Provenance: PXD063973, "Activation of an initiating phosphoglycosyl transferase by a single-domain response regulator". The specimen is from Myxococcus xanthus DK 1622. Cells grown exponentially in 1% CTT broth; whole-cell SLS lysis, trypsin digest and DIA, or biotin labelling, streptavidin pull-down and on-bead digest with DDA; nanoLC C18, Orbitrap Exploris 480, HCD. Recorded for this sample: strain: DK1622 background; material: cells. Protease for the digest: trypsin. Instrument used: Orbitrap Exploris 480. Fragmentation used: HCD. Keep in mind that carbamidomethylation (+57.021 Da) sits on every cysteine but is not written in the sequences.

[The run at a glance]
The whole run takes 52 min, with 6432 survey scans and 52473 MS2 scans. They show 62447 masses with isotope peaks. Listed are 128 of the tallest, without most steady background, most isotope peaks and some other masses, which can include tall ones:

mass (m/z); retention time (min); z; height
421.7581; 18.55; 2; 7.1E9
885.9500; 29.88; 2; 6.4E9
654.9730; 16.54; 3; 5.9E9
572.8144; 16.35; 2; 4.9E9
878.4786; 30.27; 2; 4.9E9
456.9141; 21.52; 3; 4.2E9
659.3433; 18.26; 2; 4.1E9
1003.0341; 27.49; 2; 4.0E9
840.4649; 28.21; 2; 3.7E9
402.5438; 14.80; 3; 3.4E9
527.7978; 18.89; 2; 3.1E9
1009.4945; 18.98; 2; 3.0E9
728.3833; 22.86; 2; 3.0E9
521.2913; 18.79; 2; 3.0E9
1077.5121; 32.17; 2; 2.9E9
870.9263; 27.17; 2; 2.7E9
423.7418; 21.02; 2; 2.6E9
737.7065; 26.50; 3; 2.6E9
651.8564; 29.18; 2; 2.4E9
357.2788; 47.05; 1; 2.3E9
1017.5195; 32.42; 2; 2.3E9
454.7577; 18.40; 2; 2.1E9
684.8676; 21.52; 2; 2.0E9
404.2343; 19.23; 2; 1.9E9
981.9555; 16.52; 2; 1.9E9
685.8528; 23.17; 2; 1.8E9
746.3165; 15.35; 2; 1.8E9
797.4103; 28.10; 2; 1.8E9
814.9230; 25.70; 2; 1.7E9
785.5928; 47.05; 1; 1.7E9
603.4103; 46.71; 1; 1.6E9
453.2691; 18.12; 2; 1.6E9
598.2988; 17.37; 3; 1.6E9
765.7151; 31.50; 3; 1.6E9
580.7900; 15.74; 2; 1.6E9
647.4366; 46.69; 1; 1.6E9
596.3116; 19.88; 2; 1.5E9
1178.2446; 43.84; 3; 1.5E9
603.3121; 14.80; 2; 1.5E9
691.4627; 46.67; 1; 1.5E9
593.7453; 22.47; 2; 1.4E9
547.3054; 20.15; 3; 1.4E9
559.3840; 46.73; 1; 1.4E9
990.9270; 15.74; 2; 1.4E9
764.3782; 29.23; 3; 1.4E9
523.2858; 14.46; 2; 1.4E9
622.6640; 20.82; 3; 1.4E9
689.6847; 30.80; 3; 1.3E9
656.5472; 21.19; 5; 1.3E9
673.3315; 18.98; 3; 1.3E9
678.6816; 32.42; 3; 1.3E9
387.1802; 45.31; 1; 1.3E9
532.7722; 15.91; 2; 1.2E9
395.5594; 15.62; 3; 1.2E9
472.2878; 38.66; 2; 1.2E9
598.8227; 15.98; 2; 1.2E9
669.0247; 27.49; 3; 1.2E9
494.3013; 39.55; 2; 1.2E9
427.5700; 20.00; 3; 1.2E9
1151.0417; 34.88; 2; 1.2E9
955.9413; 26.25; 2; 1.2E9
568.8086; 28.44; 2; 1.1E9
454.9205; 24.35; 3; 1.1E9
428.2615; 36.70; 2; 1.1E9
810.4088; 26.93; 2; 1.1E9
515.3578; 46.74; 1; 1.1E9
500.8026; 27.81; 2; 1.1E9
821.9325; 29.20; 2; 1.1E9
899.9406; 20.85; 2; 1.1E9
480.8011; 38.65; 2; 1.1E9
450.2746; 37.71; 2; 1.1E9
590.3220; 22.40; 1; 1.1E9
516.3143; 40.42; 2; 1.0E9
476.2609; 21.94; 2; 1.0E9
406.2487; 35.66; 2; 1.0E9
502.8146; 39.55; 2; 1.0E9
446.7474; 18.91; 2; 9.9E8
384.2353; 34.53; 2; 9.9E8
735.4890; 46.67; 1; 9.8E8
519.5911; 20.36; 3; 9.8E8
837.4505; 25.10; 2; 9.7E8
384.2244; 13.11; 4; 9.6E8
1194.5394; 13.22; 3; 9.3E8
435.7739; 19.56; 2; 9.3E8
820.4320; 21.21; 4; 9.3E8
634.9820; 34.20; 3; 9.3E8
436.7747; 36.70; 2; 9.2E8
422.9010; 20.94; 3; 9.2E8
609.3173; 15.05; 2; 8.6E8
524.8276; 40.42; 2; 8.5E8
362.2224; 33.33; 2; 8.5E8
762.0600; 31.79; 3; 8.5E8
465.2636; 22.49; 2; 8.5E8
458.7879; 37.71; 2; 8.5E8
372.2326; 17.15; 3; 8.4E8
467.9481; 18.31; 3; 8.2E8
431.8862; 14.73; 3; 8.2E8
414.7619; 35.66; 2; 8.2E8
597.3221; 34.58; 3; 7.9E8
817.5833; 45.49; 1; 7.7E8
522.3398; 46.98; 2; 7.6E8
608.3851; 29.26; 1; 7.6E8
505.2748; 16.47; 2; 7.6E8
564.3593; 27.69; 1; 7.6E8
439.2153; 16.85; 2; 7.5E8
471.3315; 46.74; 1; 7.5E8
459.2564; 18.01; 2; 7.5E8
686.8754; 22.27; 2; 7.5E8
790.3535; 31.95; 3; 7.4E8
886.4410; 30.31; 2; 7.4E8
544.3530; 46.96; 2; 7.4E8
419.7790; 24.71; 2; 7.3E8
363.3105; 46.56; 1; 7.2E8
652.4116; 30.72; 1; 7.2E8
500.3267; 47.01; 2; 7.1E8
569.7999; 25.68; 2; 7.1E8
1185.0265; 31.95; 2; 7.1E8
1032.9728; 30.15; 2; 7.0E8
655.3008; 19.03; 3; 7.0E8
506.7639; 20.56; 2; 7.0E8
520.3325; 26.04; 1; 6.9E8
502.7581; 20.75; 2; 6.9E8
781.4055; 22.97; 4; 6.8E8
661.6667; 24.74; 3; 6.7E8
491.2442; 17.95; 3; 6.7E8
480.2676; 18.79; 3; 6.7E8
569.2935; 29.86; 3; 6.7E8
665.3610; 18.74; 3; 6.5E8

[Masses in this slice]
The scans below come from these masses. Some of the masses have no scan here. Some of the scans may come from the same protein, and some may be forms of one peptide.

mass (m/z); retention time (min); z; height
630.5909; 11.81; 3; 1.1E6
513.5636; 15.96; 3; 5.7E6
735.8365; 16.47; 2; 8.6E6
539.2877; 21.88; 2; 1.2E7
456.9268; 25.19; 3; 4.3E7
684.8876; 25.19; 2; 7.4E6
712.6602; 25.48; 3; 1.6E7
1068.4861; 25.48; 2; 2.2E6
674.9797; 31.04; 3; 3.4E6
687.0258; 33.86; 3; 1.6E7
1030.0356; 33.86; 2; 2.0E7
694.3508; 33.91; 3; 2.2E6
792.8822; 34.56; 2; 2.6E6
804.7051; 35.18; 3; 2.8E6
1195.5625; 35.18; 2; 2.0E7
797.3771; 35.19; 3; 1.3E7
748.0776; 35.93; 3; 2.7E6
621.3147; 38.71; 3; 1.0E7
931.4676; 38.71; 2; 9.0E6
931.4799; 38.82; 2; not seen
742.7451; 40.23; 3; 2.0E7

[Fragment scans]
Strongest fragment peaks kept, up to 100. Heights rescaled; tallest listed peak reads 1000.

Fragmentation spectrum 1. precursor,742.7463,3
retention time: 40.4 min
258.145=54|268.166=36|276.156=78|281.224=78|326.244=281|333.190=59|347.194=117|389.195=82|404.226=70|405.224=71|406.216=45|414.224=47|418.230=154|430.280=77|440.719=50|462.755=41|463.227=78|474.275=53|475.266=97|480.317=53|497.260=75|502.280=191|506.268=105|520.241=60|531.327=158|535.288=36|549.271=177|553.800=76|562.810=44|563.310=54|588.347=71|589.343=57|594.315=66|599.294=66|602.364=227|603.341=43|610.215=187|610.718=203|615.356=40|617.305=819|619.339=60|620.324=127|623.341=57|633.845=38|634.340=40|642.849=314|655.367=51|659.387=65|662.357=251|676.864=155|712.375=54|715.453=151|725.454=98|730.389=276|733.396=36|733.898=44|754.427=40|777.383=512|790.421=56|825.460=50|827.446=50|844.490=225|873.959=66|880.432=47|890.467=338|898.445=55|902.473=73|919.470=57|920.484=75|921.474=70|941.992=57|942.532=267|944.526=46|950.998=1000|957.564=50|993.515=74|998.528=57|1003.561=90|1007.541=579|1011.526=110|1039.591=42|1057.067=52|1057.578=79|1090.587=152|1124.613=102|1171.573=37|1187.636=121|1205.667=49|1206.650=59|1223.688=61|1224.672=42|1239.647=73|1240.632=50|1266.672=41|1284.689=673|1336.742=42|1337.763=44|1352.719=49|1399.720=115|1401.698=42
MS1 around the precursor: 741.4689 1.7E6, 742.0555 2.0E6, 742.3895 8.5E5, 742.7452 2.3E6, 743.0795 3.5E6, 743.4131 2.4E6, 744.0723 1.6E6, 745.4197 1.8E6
Peptide: LVLPGPHLDPPSLLDLMAAEK - 99%
Protein: Medium-chain fatty acid--CoA ligase (alkK, Q1CYM5)
Fragment matches:
mz,ion
258.15,y(2)-H2O
268.17,internal LPG
276.16,y(2)
326.24,b(3)
347.19,y(3)
389.20,y(7)(2+)
405.22,internal GPHL
418.23,y(4)
480.32,b(5)
502.28,y(9)(2+)
549.27,y(5)
594.32,y(11)(2+)
603.34,b(12)-H2O(2+)
617.31,internal PGPHLD
623.34,internal PPSLLD
633.85,y(12)-H2O(2+)
634.34,y(12)-NH3(2+)
642.85,y(12)(2+)
662.36,y(6)
777.38,y(7)
873.96,y(16)(2+)
890.47,y(8)
902.47,y(17)(2+)
941.99,y(18)-H2O(2+)
942.53,b(9)
951.00,y(18)(2+)
998.53,y(19)-H2O(2+)
1003.56,y(9)
1007.54,y(19)(2+)
1039.59,b(10)
1057.07,y(20)(2+)
1057.58,y(20)(2+)+i
1090.59,y(10)
1187.64,y(11)
1205.67,b(12)-H2O
1223.69,b(12)
1266.67,y(12)-H2O
1284.69,y(12)
1399.72,y(13)
Probably mixed in: VLIVDDVASSGDTLELATALAR (3+), giving y(4) 430.28, y(5) 531.33, y(6) 602.36, b(6) 655.37, y(7) 715.45, y(8) 844.49

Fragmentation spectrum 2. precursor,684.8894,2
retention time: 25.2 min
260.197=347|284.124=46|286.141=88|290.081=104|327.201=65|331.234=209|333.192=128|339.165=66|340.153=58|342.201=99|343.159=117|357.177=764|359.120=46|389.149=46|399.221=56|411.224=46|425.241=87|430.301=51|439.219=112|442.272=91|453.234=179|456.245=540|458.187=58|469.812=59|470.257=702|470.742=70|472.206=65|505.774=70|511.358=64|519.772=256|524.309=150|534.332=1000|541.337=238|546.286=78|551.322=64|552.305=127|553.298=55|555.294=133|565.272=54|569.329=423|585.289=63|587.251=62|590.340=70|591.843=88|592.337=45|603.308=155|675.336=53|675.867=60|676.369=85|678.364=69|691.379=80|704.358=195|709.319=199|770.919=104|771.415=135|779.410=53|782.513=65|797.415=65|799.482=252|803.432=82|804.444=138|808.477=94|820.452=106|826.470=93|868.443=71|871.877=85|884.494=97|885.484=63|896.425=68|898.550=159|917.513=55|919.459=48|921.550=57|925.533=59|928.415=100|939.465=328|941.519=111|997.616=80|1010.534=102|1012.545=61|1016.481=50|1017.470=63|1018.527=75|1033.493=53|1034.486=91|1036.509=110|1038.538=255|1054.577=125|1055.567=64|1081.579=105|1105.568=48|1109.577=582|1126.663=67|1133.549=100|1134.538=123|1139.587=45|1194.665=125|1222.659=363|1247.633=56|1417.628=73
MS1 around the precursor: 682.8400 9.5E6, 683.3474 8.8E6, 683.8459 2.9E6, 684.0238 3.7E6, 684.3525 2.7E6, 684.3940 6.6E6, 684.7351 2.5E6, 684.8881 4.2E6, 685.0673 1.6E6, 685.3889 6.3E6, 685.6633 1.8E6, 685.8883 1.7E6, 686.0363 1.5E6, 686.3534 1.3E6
Peptide: WDERPLAAVALK - 90%
Protein: Medium-chain fatty acid--CoA ligase (alkK, Q1CYM5)
Fragment matches:
mz,ion
260.20,y(2)
331.23,y(3)
430.30,y(4)
469.81,y(9)(2+)
519.77,b(9)(2+)
534.33,y(10)(2+)
546.29,b(10)-H2O(2+)
555.29,b(10)(2+)
591.84,y(11)(2+)
676.37,p-NH3(2+)
782.51,y(8)
939.47,b(8)
1038.54,b(9)
1081.58,a(10)
1109.58,b(10)
1194.67,a(11)
1222.66,b(11)
Probably mixed in: GIIKVGEEVEVVGLRPTQK (3+), giving b(5) 511.36, y(7) 799.48, b(8) 826.47, y(8) 898.55, b(9) 925.53, y(9) 997.62, b(10) 1054.58, y(10) 1126.66

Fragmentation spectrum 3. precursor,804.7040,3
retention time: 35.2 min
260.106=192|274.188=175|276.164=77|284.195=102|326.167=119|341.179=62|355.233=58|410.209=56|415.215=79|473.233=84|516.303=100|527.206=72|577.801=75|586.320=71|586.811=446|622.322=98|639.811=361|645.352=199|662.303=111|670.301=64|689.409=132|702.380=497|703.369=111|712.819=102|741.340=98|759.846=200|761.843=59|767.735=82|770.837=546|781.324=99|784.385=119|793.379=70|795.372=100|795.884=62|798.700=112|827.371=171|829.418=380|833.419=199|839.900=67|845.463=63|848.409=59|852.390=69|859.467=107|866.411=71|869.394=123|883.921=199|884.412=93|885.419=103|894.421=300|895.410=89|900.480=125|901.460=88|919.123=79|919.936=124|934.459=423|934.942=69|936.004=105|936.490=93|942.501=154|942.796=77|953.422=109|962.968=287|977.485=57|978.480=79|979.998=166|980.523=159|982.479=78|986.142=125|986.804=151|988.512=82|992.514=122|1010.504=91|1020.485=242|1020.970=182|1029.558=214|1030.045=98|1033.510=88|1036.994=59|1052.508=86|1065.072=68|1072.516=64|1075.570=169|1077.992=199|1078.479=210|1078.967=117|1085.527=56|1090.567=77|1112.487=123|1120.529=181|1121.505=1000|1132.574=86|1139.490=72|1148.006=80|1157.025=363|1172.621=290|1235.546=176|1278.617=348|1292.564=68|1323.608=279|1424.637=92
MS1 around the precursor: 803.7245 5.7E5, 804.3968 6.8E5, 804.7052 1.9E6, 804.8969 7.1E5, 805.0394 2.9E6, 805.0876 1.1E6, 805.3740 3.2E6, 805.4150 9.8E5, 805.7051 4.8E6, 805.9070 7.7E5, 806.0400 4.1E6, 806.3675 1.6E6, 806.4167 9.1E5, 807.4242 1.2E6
Peptide: unknown

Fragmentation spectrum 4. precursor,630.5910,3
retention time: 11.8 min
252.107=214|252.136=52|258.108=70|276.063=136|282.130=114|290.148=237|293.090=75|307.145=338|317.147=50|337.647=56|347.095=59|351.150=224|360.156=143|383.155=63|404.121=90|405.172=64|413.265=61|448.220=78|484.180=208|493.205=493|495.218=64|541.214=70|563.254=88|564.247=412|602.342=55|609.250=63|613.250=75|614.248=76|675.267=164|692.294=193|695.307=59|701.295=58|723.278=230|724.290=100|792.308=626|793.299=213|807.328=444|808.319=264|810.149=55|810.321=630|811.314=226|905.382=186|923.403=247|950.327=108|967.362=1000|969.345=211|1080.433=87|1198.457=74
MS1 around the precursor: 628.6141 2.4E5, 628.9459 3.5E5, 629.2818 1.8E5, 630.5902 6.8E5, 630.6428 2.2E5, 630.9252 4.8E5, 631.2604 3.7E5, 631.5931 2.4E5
Peptide: none found

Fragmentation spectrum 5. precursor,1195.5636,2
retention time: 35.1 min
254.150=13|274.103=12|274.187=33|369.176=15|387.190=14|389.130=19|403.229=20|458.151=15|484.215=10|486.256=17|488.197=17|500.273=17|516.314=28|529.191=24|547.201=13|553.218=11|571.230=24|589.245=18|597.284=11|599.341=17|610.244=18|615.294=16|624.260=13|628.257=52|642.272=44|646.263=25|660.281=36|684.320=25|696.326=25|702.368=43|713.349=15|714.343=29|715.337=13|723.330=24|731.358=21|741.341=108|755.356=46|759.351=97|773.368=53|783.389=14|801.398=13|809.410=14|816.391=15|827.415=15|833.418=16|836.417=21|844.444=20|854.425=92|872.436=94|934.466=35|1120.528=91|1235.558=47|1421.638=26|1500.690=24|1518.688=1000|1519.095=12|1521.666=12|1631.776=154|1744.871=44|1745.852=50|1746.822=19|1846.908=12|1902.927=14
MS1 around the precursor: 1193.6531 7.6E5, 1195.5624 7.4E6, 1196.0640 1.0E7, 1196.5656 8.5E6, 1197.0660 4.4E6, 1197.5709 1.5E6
Peptide: VASDDGTLLPWDGETMGELEVR - 99%
Protein: Medium-chain fatty acid--CoA ligase (alkK, Q1CYM5)
Fragment matches:
mz,ion
274.10,internal ASD
274.19,y(2)
387.19,internal DGTL
389.13,internal ASDD
403.23,y(3)
488.20,b(5)
516.31,y(4)
628.26,b(7)-H2O
646.26,b(7)
731.36,a(8)
741.34,b(8)-H2O
759.35,b(8)
816.39,y(14)(2+)
833.42,y(7)
844.44,a(9)
854.43,b(9)-H2O
872.44,b(9)
934.47,y(8)
1120.53,y(10)
1235.56,y(11)
1421.64,y(12)
1500.69,y(13)-H2O
1518.69,y(13)
1631.78,y(14)
1744.87,y(15)
1902.93,y(17)

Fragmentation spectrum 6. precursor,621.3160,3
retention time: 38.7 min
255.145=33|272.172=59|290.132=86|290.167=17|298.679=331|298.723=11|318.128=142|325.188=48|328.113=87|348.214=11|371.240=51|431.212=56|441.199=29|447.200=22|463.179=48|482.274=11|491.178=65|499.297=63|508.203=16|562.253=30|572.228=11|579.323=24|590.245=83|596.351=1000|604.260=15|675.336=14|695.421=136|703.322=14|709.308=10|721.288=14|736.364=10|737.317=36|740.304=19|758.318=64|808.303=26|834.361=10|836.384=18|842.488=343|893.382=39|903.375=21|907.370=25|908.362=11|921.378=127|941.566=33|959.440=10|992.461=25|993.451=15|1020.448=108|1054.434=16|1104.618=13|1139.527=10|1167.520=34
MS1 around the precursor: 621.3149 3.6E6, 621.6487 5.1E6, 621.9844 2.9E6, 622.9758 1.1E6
Peptide: MWLPDDYVFVPQVPR - 99%
Protein: Medium-chain fatty acid--CoA ligase (alkK, Q1CYM5)
Fragment matches:
mz,ion
255.15,y(2)-NH3
272.17,y(2)
290.13,a(2)
290.17,y(5)-NH3(2+)
298.68,y(5)(2+)
318.13,b(2)
325.19,internal VPQ
328.11,internal PDD
348.21,y(6)(2+)
371.24,y(3)
431.21,b(3)
441.20,internal LPDD
482.27,y(4)-NH3
491.18,internal PDDY
499.30,y(4)
579.32,y(5)-NH3
590.25,internal PDDYV
596.35,y(5)
695.42,y(6)
737.32,internal PDDYVF
740.30,b(6)-H2O
758.32,b(6)
842.49,y(7)
893.38,a(7)
903.38,b(7)-H2O
921.38,b(7)
941.57,y(8)
992.46,a(8)
1020.45,b(8)
1104.62,y(9)
1139.53,a(9)
1167.52,b(9)

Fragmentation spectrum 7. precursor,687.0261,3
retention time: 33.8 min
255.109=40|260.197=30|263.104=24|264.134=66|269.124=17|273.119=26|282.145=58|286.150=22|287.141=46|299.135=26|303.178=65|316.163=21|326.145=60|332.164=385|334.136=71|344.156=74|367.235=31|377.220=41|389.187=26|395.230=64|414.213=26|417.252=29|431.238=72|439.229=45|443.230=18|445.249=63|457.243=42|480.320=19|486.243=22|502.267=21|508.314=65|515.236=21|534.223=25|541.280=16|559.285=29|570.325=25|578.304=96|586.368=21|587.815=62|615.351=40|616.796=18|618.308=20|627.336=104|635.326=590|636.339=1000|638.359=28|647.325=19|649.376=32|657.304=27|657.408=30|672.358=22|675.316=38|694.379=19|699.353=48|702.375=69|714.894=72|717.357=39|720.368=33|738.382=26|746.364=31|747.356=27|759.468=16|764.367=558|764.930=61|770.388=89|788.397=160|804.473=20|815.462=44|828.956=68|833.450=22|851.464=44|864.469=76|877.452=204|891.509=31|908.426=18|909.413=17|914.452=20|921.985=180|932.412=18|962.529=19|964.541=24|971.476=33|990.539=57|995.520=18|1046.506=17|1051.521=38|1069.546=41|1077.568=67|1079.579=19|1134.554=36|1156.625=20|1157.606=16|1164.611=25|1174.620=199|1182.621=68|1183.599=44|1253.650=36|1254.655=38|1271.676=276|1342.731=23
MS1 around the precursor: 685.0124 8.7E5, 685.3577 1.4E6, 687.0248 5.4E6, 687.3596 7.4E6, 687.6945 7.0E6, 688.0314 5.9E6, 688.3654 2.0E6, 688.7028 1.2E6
Peptide: SMLIGGSAAPPSLIEGFQQR - 99%
Protein: Medium-chain fatty acid--CoA ligase (alkK, Q1CYM5)
Fragment matches:
mz,ion
264.13,internal PPS-H2O
273.12,internal GGSA
282.15,internal PPS
286.15,y(2)-NH3
303.18,y(2)
332.16,b(3)
395.23,internal PPSL
414.21,y(3)-NH3
417.25,a(4)
431.24,y(3)
439.23,y(7)(2+)
445.25,b(4)
502.27,b(5)
508.31,internal PPSLI
541.28,b(6)-H2O
559.29,b(6)
578.30,y(4)
587.82,y(10)(2+)
618.31,y(5)-NH3
627.34,y(11)-H2O(2+)
635.33,y(5)
636.34,y(11)(2+)
699.35,b(8)-H2O
717.36,b(8)
746.36,y(6)-H2O
764.37,y(6)
770.39,b(9)-H2O
788.40,b(9)
864.47,y(17)(2+)
877.45,y(7)
990.54,y(8)
1051.52,b(12)-H2O
1069.55,b(12)
1077.57,y(9)
1156.63,y(10)-H2O
1157.61,y(10)-NH3
1164.61,b(13)-H2O
1174.62,y(10)
1182.62,b(13)
1253.65,y(11)-H2O
1254.66,y(11)-NH3
1271.68,y(11)

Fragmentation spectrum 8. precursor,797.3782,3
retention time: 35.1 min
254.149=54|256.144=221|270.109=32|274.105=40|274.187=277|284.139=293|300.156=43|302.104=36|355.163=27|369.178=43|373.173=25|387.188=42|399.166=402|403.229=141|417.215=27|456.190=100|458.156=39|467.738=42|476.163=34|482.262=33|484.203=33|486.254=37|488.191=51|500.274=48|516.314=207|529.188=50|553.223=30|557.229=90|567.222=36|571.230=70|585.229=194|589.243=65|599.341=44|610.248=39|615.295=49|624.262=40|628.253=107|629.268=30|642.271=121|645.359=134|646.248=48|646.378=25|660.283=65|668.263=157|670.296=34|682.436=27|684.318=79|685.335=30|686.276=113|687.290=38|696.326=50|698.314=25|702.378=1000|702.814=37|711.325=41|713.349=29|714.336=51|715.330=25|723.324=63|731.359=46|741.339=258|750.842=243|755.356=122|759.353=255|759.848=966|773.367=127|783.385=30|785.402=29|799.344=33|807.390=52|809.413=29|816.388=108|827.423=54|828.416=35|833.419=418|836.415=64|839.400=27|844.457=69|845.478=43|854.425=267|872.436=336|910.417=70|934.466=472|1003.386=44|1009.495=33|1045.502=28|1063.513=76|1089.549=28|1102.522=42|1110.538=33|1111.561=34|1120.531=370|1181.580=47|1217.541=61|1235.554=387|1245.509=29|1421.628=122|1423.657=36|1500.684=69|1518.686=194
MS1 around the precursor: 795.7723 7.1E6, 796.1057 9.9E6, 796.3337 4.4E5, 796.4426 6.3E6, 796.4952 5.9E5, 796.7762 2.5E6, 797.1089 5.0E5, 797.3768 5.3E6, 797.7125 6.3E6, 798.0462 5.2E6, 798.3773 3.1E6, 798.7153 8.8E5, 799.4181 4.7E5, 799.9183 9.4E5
Same neutral mass as scan 5, in a different charge state and at about the same time. Recurring here: that scan's y(4), y(7), y(8), y(10), y(11), y(12), y(13) and y(14)(2+).
Peptide: VASDDGTLLPWDGETMGELEVR - 99%
Protein: Medium-chain fatty acid--CoA ligase (alkK, Q1CYM5)
Fragment matches:
mz,ion
256.14,internal PW-CO
274.11,internal ASD
274.19,y(2)
284.14,internal PW
300.16,internal GEL
355.16,b(4)-H2O
373.17,b(4)
387.19,internal DGTL
399.17,internal PWD
403.23,y(3)
417.22,y(7)(2+)
456.19,internal PWDG
467.74,y(8)(2+)
488.19,b(5)
516.31,y(4)
585.23,internal PWDGE
628.25,b(7)-H2O
645.36,y(5)
686.28,internal PWDGET
702.38,y(6)
702.81,y(12)-NH3(2+)
711.33,y(12)(2+)
731.36,a(8)
741.34,b(8)-H2O
750.84,y(13)-H2O(2+)
759.35,b(8)
759.85,y(13)(2+)
807.39,y(14)-H2O(2+)
816.39,y(14)(2+)
833.42,y(7)
854.43,b(9)-H2O
872.44,b(9)
934.47,y(8)
1009.50,y(18)(2+)
1045.50,y(9)-H2O
1063.51,y(9)
1102.52,y(10)-H2O
1120.53,y(10)
1217.54,y(11)-H2O
1235.55,y(11)
1421.63,y(12)
1500.68,y(13)-H2O
1518.69,y(13)

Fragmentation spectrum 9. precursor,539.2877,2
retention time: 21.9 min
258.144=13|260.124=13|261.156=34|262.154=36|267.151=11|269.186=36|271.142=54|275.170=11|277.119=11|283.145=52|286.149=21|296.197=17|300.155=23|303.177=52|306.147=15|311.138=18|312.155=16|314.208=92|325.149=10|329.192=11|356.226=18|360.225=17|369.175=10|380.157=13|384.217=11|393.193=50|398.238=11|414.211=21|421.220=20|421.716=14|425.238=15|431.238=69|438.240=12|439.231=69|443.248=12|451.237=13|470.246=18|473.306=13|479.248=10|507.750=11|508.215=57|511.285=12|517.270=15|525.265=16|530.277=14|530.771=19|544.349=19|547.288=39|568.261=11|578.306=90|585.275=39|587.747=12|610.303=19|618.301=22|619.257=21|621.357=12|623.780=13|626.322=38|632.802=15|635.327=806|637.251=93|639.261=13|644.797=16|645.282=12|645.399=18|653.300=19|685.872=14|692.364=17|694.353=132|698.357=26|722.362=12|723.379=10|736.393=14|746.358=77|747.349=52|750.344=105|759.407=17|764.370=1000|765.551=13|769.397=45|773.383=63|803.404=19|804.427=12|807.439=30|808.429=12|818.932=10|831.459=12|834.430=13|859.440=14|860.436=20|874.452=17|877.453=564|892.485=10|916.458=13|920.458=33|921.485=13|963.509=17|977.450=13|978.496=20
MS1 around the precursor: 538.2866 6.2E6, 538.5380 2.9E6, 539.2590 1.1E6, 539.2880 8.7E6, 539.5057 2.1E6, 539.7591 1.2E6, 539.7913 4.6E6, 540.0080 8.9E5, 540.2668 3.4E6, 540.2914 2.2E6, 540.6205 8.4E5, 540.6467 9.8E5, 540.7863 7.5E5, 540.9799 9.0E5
Relative to scan 7, the neutral mass is about 981.50 Da lighter. Shared peaks include scan 7's y(2), y(3), y(4), y(5), y(6), y(7) and y(7)(2+).
Peptide: SLIEGFQQR - 99%
Protein: Medium-chain fatty acid--CoA ligase (alkK, Q1CYM5)
Fragment matches:
mz,ion
286.15,y(2)-NH3
296.20,b(3)-H2O
300.16,internal IEG
303.18,y(2)
314.21,b(3)
414.21,y(3)-NH3
425.24,b(4)-H2O
431.24,y(3)
439.23,y(7)(2+)
443.25,b(4)
530.77,p-NH3(2+)
578.31,y(4)
618.30,y(5)-NH3
635.33,y(5)
746.36,y(6)-H2O
747.35,y(6)-NH3
764.37,y(6)
859.44,y(7)-H2O
860.44,y(7)-NH3
877.45,y(7)

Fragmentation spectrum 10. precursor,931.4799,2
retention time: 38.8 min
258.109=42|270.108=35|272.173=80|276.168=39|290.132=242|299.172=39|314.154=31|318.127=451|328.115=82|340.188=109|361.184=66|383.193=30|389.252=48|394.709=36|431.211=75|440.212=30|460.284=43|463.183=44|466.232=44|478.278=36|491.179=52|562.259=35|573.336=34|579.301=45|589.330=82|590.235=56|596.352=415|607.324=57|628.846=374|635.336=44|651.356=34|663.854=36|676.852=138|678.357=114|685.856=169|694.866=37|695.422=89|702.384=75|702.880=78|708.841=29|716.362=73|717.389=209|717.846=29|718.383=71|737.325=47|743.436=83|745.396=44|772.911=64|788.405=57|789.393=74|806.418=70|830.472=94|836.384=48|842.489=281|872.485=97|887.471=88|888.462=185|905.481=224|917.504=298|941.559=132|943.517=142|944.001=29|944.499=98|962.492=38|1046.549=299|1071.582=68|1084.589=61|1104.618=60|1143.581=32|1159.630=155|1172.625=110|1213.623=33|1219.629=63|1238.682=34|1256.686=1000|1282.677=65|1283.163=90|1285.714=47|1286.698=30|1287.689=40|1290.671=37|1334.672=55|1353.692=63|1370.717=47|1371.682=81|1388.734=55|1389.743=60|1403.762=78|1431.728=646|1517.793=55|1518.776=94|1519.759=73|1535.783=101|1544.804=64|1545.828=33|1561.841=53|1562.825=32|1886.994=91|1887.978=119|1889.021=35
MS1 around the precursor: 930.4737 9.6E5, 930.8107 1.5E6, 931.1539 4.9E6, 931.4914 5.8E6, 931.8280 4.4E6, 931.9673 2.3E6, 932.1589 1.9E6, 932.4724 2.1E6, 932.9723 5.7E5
Same neutral mass as scan 6, in a different charge state and at about the same time. Recurring here: that scan's b(2), b(3), y(2), y(5), y(6), y(7), y(8) and y(9).
Peptide: MWLPDDYVFVPQVPR - 90%
Protein: Medium-chain fatty acid--CoA ligase (alkK, Q1CYM5)
Fragment matches:
mz,ion
272.17,y(2)
290.13,a(2)
318.13,b(2)
328.12,internal PDD
431.21,b(3)
491.18,internal PDDY
596.35,y(5)
695.42,y(6)
716.36,y(12)(2+)
772.91,y(13)(2+)
842.49,y(7)
941.56,y(8)
1104.62,y(9)
1334.67,y(11)
1431.73,y(12)
1544.80,y(13)

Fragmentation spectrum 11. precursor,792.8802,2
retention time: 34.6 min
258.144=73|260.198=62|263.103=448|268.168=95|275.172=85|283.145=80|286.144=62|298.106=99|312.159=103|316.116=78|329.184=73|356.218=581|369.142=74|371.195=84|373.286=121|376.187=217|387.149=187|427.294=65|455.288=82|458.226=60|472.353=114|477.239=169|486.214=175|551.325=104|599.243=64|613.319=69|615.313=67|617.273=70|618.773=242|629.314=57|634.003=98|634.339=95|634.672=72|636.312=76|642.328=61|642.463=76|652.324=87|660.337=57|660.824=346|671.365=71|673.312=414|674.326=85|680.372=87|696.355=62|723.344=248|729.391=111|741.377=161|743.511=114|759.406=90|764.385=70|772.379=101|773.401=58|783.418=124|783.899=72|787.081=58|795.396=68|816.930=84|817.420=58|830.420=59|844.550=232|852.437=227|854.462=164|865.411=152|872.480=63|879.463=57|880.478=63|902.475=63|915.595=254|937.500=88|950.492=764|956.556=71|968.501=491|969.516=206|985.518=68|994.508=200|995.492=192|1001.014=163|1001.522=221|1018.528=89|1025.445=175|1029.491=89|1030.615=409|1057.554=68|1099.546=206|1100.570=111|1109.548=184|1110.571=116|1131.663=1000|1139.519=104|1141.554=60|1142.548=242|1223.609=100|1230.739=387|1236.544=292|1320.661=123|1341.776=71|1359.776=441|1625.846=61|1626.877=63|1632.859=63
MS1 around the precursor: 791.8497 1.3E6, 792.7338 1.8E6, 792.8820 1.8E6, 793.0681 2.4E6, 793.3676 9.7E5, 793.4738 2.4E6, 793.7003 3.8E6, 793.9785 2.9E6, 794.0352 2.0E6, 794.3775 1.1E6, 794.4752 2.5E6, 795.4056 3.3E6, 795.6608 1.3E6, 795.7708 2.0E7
Peptide: EADAVMPVVPMFHAA - 85% or something unlisted - 15%
Protein: Medium-chain fatty acid--CoA ligase (alkK, Q1CYM5)
Fragment matches:
mz,ion
298.11,b(3)-H2O
316.12,b(3)
369.14,b(4)-H2O
387.15,b(4)
458.23,a(5)
486.21,b(5)
599.24,b(6)-H2O
673.31,y(6)
772.38,y(7)
968.50,y(9)
1099.55,y(10)

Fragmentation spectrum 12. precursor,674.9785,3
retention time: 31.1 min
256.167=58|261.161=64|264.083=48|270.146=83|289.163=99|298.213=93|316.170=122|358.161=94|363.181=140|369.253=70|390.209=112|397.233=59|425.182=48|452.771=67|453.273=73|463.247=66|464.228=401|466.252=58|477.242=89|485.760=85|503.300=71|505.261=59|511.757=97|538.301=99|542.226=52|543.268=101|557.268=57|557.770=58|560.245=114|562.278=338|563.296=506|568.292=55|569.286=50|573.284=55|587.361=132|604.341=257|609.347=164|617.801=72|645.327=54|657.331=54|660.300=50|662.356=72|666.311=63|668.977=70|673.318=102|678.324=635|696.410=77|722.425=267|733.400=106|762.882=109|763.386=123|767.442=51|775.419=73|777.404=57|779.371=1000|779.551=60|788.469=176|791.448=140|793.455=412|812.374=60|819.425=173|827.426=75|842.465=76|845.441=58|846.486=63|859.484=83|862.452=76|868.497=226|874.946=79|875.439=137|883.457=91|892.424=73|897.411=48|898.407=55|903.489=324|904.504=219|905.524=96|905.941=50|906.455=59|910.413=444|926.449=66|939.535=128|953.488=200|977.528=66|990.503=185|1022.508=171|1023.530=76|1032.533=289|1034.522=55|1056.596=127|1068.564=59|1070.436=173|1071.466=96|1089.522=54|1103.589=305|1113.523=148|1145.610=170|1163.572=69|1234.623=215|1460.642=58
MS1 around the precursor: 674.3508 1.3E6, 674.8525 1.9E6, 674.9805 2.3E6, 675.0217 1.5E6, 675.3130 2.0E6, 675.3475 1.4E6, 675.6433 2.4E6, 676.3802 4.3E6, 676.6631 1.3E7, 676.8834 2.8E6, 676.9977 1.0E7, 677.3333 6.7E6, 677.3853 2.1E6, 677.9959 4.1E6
Peptide: STVLHALACCMTDVTGMR - 99%
Protein: Medium-chain fatty acid--CoA ligase (alkK, Q1CYM5)
Fragment matches:
mz,ion
256.17,internal ALA
270.15,b(3)-H2O
363.18,y(3)
397.23,b(8)(2+)
464.23,y(4)
477.24,b(9)(2+)
538.30,b(5)
557.27,b(10)(2+)
557.77,b(10)(2+)+i
563.30,y(5)
609.35,b(6)
668.98,p-H2O(3+)
673.32,b(12)(2+)
678.32,y(6)
722.43,b(7)
779.37,y(7)
793.46,b(8)
910.41,y(8)
953.49,b(9)
1070.44,y(9)
1113.52,b(10)
1460.64,b(13)
Probably mixed in: AMLEDIATLTGGR (2+), giving y(3) 289.16, b(3) 316.17, y(4) 390.21, y(6) 604.34, y(9) 903.49, y(10) 1032.53, y(11) 1145.61

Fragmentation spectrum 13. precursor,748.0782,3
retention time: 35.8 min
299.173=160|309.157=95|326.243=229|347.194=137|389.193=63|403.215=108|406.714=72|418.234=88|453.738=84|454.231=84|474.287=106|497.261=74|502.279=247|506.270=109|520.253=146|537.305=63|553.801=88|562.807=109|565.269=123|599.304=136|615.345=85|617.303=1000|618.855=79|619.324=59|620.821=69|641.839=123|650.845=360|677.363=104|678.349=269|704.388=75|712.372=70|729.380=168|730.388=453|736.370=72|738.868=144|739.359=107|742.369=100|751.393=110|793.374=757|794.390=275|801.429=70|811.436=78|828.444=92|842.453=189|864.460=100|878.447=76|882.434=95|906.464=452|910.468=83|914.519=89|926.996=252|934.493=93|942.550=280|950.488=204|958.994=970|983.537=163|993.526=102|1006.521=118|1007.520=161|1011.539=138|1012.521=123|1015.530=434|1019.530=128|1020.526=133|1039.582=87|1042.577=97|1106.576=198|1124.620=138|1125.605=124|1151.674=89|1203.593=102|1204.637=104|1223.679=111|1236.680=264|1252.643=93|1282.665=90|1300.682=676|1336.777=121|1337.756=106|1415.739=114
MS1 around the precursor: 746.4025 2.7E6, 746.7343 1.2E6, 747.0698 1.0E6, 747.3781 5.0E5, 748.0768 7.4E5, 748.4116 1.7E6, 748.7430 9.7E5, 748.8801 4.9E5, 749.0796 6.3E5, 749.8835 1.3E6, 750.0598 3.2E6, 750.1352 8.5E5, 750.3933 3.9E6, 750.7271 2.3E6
Relative to scan 1, this peptide measures about 16.00 Da heavier. Recurring here: scan 1's b(3), b(9), b(10), b(12), y(3) and y(4). Moved by the same mass: that scan's y(5) to 565.27, y(6) to 678.35, y(7) to 793.37, y(8) to 906.46, y(10) to 1106.58.
Peptide: LVLPGPHLDPPSLLDLM[+15.9949]AAEK - 99%
Protein: Medium-chain fatty acid--CoA ligase (alkK, Q1CYM5)
Fragment matches:
mz,ion
326.24,b(3)
347.19,y(3)
389.19,internal PGPH
418.23,y(4)
453.74,y(8)(2+)
502.28,internal PGPHL
553.80,y(10)(2+)
565.27,y(5)
617.30,internal PGPHLD
641.84,y(12)-H2O(2+)
650.85,y(12)(2+)
677.36,y(19)(3+)
678.35,y(6)
729.38,y(7)-CH4SO
793.37,y(7)
906.46,y(8)
910.47,y(17)(2+)
927.00,y(18)-CH4SO(2+)
942.55,b(9)
950.49,y(18)-NH3(2+)
958.99,y(18)(2+)
983.54,y(19)-CH4SO(2+)
1006.52,y(19)-H2O(2+)
1015.53,y(19)(2+)
1019.53,y(9)
1020.53,y(9)+i
1039.58,b(10)
1042.58,y(10)-CH4SO
1106.58,y(10)
1223.68,b(12)
1236.68,y(12)-CH4SO
1282.67,y(12)-H2O
1300.68,y(12)
1336.78,b(13)

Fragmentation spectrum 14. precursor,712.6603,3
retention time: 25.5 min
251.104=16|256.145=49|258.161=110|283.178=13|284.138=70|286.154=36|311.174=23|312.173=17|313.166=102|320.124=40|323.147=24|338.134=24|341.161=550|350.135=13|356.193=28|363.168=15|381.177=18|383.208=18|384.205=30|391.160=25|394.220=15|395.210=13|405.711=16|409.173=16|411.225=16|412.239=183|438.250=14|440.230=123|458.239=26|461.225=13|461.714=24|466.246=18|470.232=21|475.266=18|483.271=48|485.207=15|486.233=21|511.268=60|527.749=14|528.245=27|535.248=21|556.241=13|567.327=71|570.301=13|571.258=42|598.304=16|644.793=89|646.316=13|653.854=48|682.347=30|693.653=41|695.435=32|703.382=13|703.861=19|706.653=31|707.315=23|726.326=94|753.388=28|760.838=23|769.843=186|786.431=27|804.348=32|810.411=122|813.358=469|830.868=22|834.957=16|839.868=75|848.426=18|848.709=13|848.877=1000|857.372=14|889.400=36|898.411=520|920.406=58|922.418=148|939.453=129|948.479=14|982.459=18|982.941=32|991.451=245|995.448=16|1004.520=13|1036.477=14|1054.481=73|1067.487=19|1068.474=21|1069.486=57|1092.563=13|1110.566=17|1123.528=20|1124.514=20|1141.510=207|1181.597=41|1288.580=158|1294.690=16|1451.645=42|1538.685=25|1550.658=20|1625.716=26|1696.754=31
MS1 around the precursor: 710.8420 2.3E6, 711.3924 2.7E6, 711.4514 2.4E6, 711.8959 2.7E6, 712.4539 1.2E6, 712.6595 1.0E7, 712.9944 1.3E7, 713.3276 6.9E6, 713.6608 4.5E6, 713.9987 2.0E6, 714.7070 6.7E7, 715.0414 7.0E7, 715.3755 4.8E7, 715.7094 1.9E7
Peptide: GPWVASSYFSDEGADRYTK - 99%
Protein: Medium-chain fatty acid--CoA ligase (alkK, Q1CYM5)
Fragment matches:
mz,ion
251.10,internal SY
256.15,internal PW-CO
258.16,internal WV-CO
284.14,internal PW
286.15,internal WV
313.17,a(3)
320.12,internal SSY-H2O
323.15,b(3)-H2O
338.13,internal SSY
341.16,b(3)
350.14,internal FSD
383.21,internal PWV
405.71,y(7)(2+)
409.17,internal ASSY
411.23,y(3)
440.23,b(4)
461.23,y(8)-H2O(2+)
461.71,y(8)-NH3(2+)
470.23,y(8)(2+)
483.27,a(5)
485.21,internal SSYF
511.27,b(5)
527.75,y(9)(2+)
567.33,y(4)
570.30,a(6)
571.26,y(10)(2+)
598.30,b(6)
644.79,y(11)(2+)
682.35,y(5)
693.65,y(18)(3+)
706.65,p-H2O(3+)
726.33,y(12)(2+)
753.39,y(6)
760.84,y(13)-H2O(2+)
769.84,y(13)(2+)
804.35,y(14)-H2O(2+)
810.41,y(7)
813.36,y(14)(2+)
839.87,y(15)-H2O(2+)
848.88,y(15)(2+)
889.40,y(16)-H2O(2+)
898.41,y(16)(2+)
922.42,y(8)-NH3
939.45,y(8)
982.94,y(17)-NH3(2+)
991.45,y(17)(2+)
1036.48,y(9)-H2O
1054.48,y(9)
1141.51,y(10)
1288.58,y(11)
1451.65,y(12)
1538.69,y(13)
1625.72,y(14)
1696.75,y(15)

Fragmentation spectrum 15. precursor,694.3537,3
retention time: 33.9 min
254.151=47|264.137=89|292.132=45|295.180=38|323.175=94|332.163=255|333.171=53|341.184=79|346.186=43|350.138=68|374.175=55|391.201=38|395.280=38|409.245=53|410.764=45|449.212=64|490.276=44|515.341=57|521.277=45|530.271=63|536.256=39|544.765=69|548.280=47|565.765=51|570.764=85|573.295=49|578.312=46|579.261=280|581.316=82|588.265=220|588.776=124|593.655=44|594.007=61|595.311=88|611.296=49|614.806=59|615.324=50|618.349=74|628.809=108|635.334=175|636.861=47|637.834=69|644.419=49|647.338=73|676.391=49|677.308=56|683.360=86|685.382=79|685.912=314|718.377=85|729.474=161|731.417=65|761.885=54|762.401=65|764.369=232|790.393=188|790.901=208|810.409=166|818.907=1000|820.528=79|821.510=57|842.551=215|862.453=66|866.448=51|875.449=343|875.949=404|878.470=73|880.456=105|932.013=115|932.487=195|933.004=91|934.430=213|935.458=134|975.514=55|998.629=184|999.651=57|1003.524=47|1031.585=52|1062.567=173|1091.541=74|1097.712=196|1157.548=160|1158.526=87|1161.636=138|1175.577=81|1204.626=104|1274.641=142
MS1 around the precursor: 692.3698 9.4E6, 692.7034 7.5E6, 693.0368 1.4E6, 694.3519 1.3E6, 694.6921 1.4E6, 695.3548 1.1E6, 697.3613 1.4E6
Peptide: SMLIGGSAAPPSLIEGFQQR, carrying a sodium ion in place of a proton (+21.982 Da) at an undetermined site - 40% or something unlisted - 60%
Protein: Medium-chain fatty acid--CoA ligase (alkK, Q1CYM5), if the peptide is right
Fragment matches:
mz,ion
332.16,b(3)
578.31,y(4)
635.33,y(5)
647.34,y(11)(2+)
718.38,y(13)(2+)
761.89,y(14)(2+)
790.39,y(15)(2+)
790.90,y(15)(2+)+i
810.41,y(16)-NH3(2+)
818.91,y(16)(2+)
866.45,y(17)-H2O(2+)
875.45,y(17)(2+)
875.95,y(17)(2+)+i

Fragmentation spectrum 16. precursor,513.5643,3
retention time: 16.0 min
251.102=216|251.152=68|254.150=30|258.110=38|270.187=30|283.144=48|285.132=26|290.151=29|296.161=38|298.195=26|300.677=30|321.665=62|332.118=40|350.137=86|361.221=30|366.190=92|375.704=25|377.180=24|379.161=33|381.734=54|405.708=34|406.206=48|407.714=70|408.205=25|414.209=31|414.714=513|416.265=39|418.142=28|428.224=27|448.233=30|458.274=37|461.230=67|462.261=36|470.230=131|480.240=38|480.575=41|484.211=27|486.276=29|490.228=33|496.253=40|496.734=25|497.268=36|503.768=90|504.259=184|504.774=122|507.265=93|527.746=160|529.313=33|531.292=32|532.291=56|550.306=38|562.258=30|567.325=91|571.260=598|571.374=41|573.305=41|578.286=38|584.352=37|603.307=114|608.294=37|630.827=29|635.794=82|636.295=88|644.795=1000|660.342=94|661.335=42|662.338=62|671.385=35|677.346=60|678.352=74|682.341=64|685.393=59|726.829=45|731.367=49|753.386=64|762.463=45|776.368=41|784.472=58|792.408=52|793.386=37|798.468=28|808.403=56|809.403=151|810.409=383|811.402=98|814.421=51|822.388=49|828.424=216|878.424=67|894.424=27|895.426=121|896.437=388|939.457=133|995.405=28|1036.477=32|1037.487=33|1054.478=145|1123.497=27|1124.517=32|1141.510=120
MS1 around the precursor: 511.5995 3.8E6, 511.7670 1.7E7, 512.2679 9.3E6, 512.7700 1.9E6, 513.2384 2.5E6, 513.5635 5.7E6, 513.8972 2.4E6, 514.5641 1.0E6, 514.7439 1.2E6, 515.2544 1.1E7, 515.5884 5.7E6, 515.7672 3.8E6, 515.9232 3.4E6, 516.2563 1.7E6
Compared with scan 14, the neutral mass is about 597.29 Da lighter. Recurring here: that scan's y(7)(2+), y(8), y(8)(2+), y(9), y(9)(2+), y(10), y(10)(2+) and y(11)(2+).
Peptide: SYFSDEGADRYTK - 99%
Protein: Medium-chain fatty acid--CoA ligase (alkK, Q1CYM5)
Fragment matches:
mz,ion
251.10,b(2)
258.11,internal EGA
350.14,internal FSD
405.71,y(7)(2+)
461.23,y(8)-H2O(2+)
470.23,y(8)(2+)
527.75,y(9)(2+)
562.26,y(10)-H2O(2+)
567.33,y(4)
571.26,y(10)(2+)
635.79,y(11)-H2O(2+)
636.30,y(11)-H2O(2+)+i
644.80,y(11)(2+)
753.39,y(6)
792.41,y(7)-H2O
793.39,y(7)-NH3
810.41,y(7)
939.46,y(8)
1036.48,y(9)-H2O
1037.49,y(9)-H2O+i
1054.48,y(9)
1123.50,y(10)-H2O
1141.51,y(10)

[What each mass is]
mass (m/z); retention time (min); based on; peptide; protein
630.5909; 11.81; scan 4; unknown; -
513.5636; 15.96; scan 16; SYFSDEGADRYTK; alkK
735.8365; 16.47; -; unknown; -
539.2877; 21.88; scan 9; SLIEGFQQR; alkK
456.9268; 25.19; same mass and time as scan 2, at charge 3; WDERPLAAVALK; alkK
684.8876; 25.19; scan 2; WDERPLAAVALK; alkK
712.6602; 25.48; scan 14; GPWVASSYFSDEGADRYTK; alkK
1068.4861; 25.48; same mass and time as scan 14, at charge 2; GPWVASSYFSDEGADRYTK; alkK
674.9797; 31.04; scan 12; STVLHALACCMTDVTGMR; alkK
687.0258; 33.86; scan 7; SMLIGGSAAPPSLIEGFQQR; alkK
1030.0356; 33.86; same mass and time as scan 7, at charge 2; SMLIGGSAAPPSLIEGFQQR; alkK
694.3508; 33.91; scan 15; SMLIGGSAAPPSLIEGFQQR + a sodium ion in place of a proton (+21.982 Da) (site open) (only a guess); alkK, if the peptide is right
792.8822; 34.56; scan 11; EADAVMPVVPMFHAA; alkK
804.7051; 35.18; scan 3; unknown; -
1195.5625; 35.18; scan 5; VASDDGTLLPWDGETMGELEVR; alkK
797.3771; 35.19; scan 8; VASDDGTLLPWDGETMGELEVR; alkK
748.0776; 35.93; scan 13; LVLPGPHLDPPSLLDLM[+15.9949]AAEK; alkK
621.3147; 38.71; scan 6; MWLPDDYVFVPQVPR; alkK
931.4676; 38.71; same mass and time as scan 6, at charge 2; MWLPDDYVFVPQVPR; alkK
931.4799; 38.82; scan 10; MWLPDDYVFVPQVPR; alkK
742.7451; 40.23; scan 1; LVLPGPHLDPPSLLDLMAAEK; alkK

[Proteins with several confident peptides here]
- Scans 1, 2, 5, 6, 7, 8, 9, 10, 11, 12, 13, 14 and 16: 10 peptides of Medium-chain fatty acid--CoA ligase (alkK, Q1CYM5). These scans cover residues 198-230, 245-265, 297-316, 369-409, 472-483 and 504-518 of its 547 residues. Scan 15 may belong here too.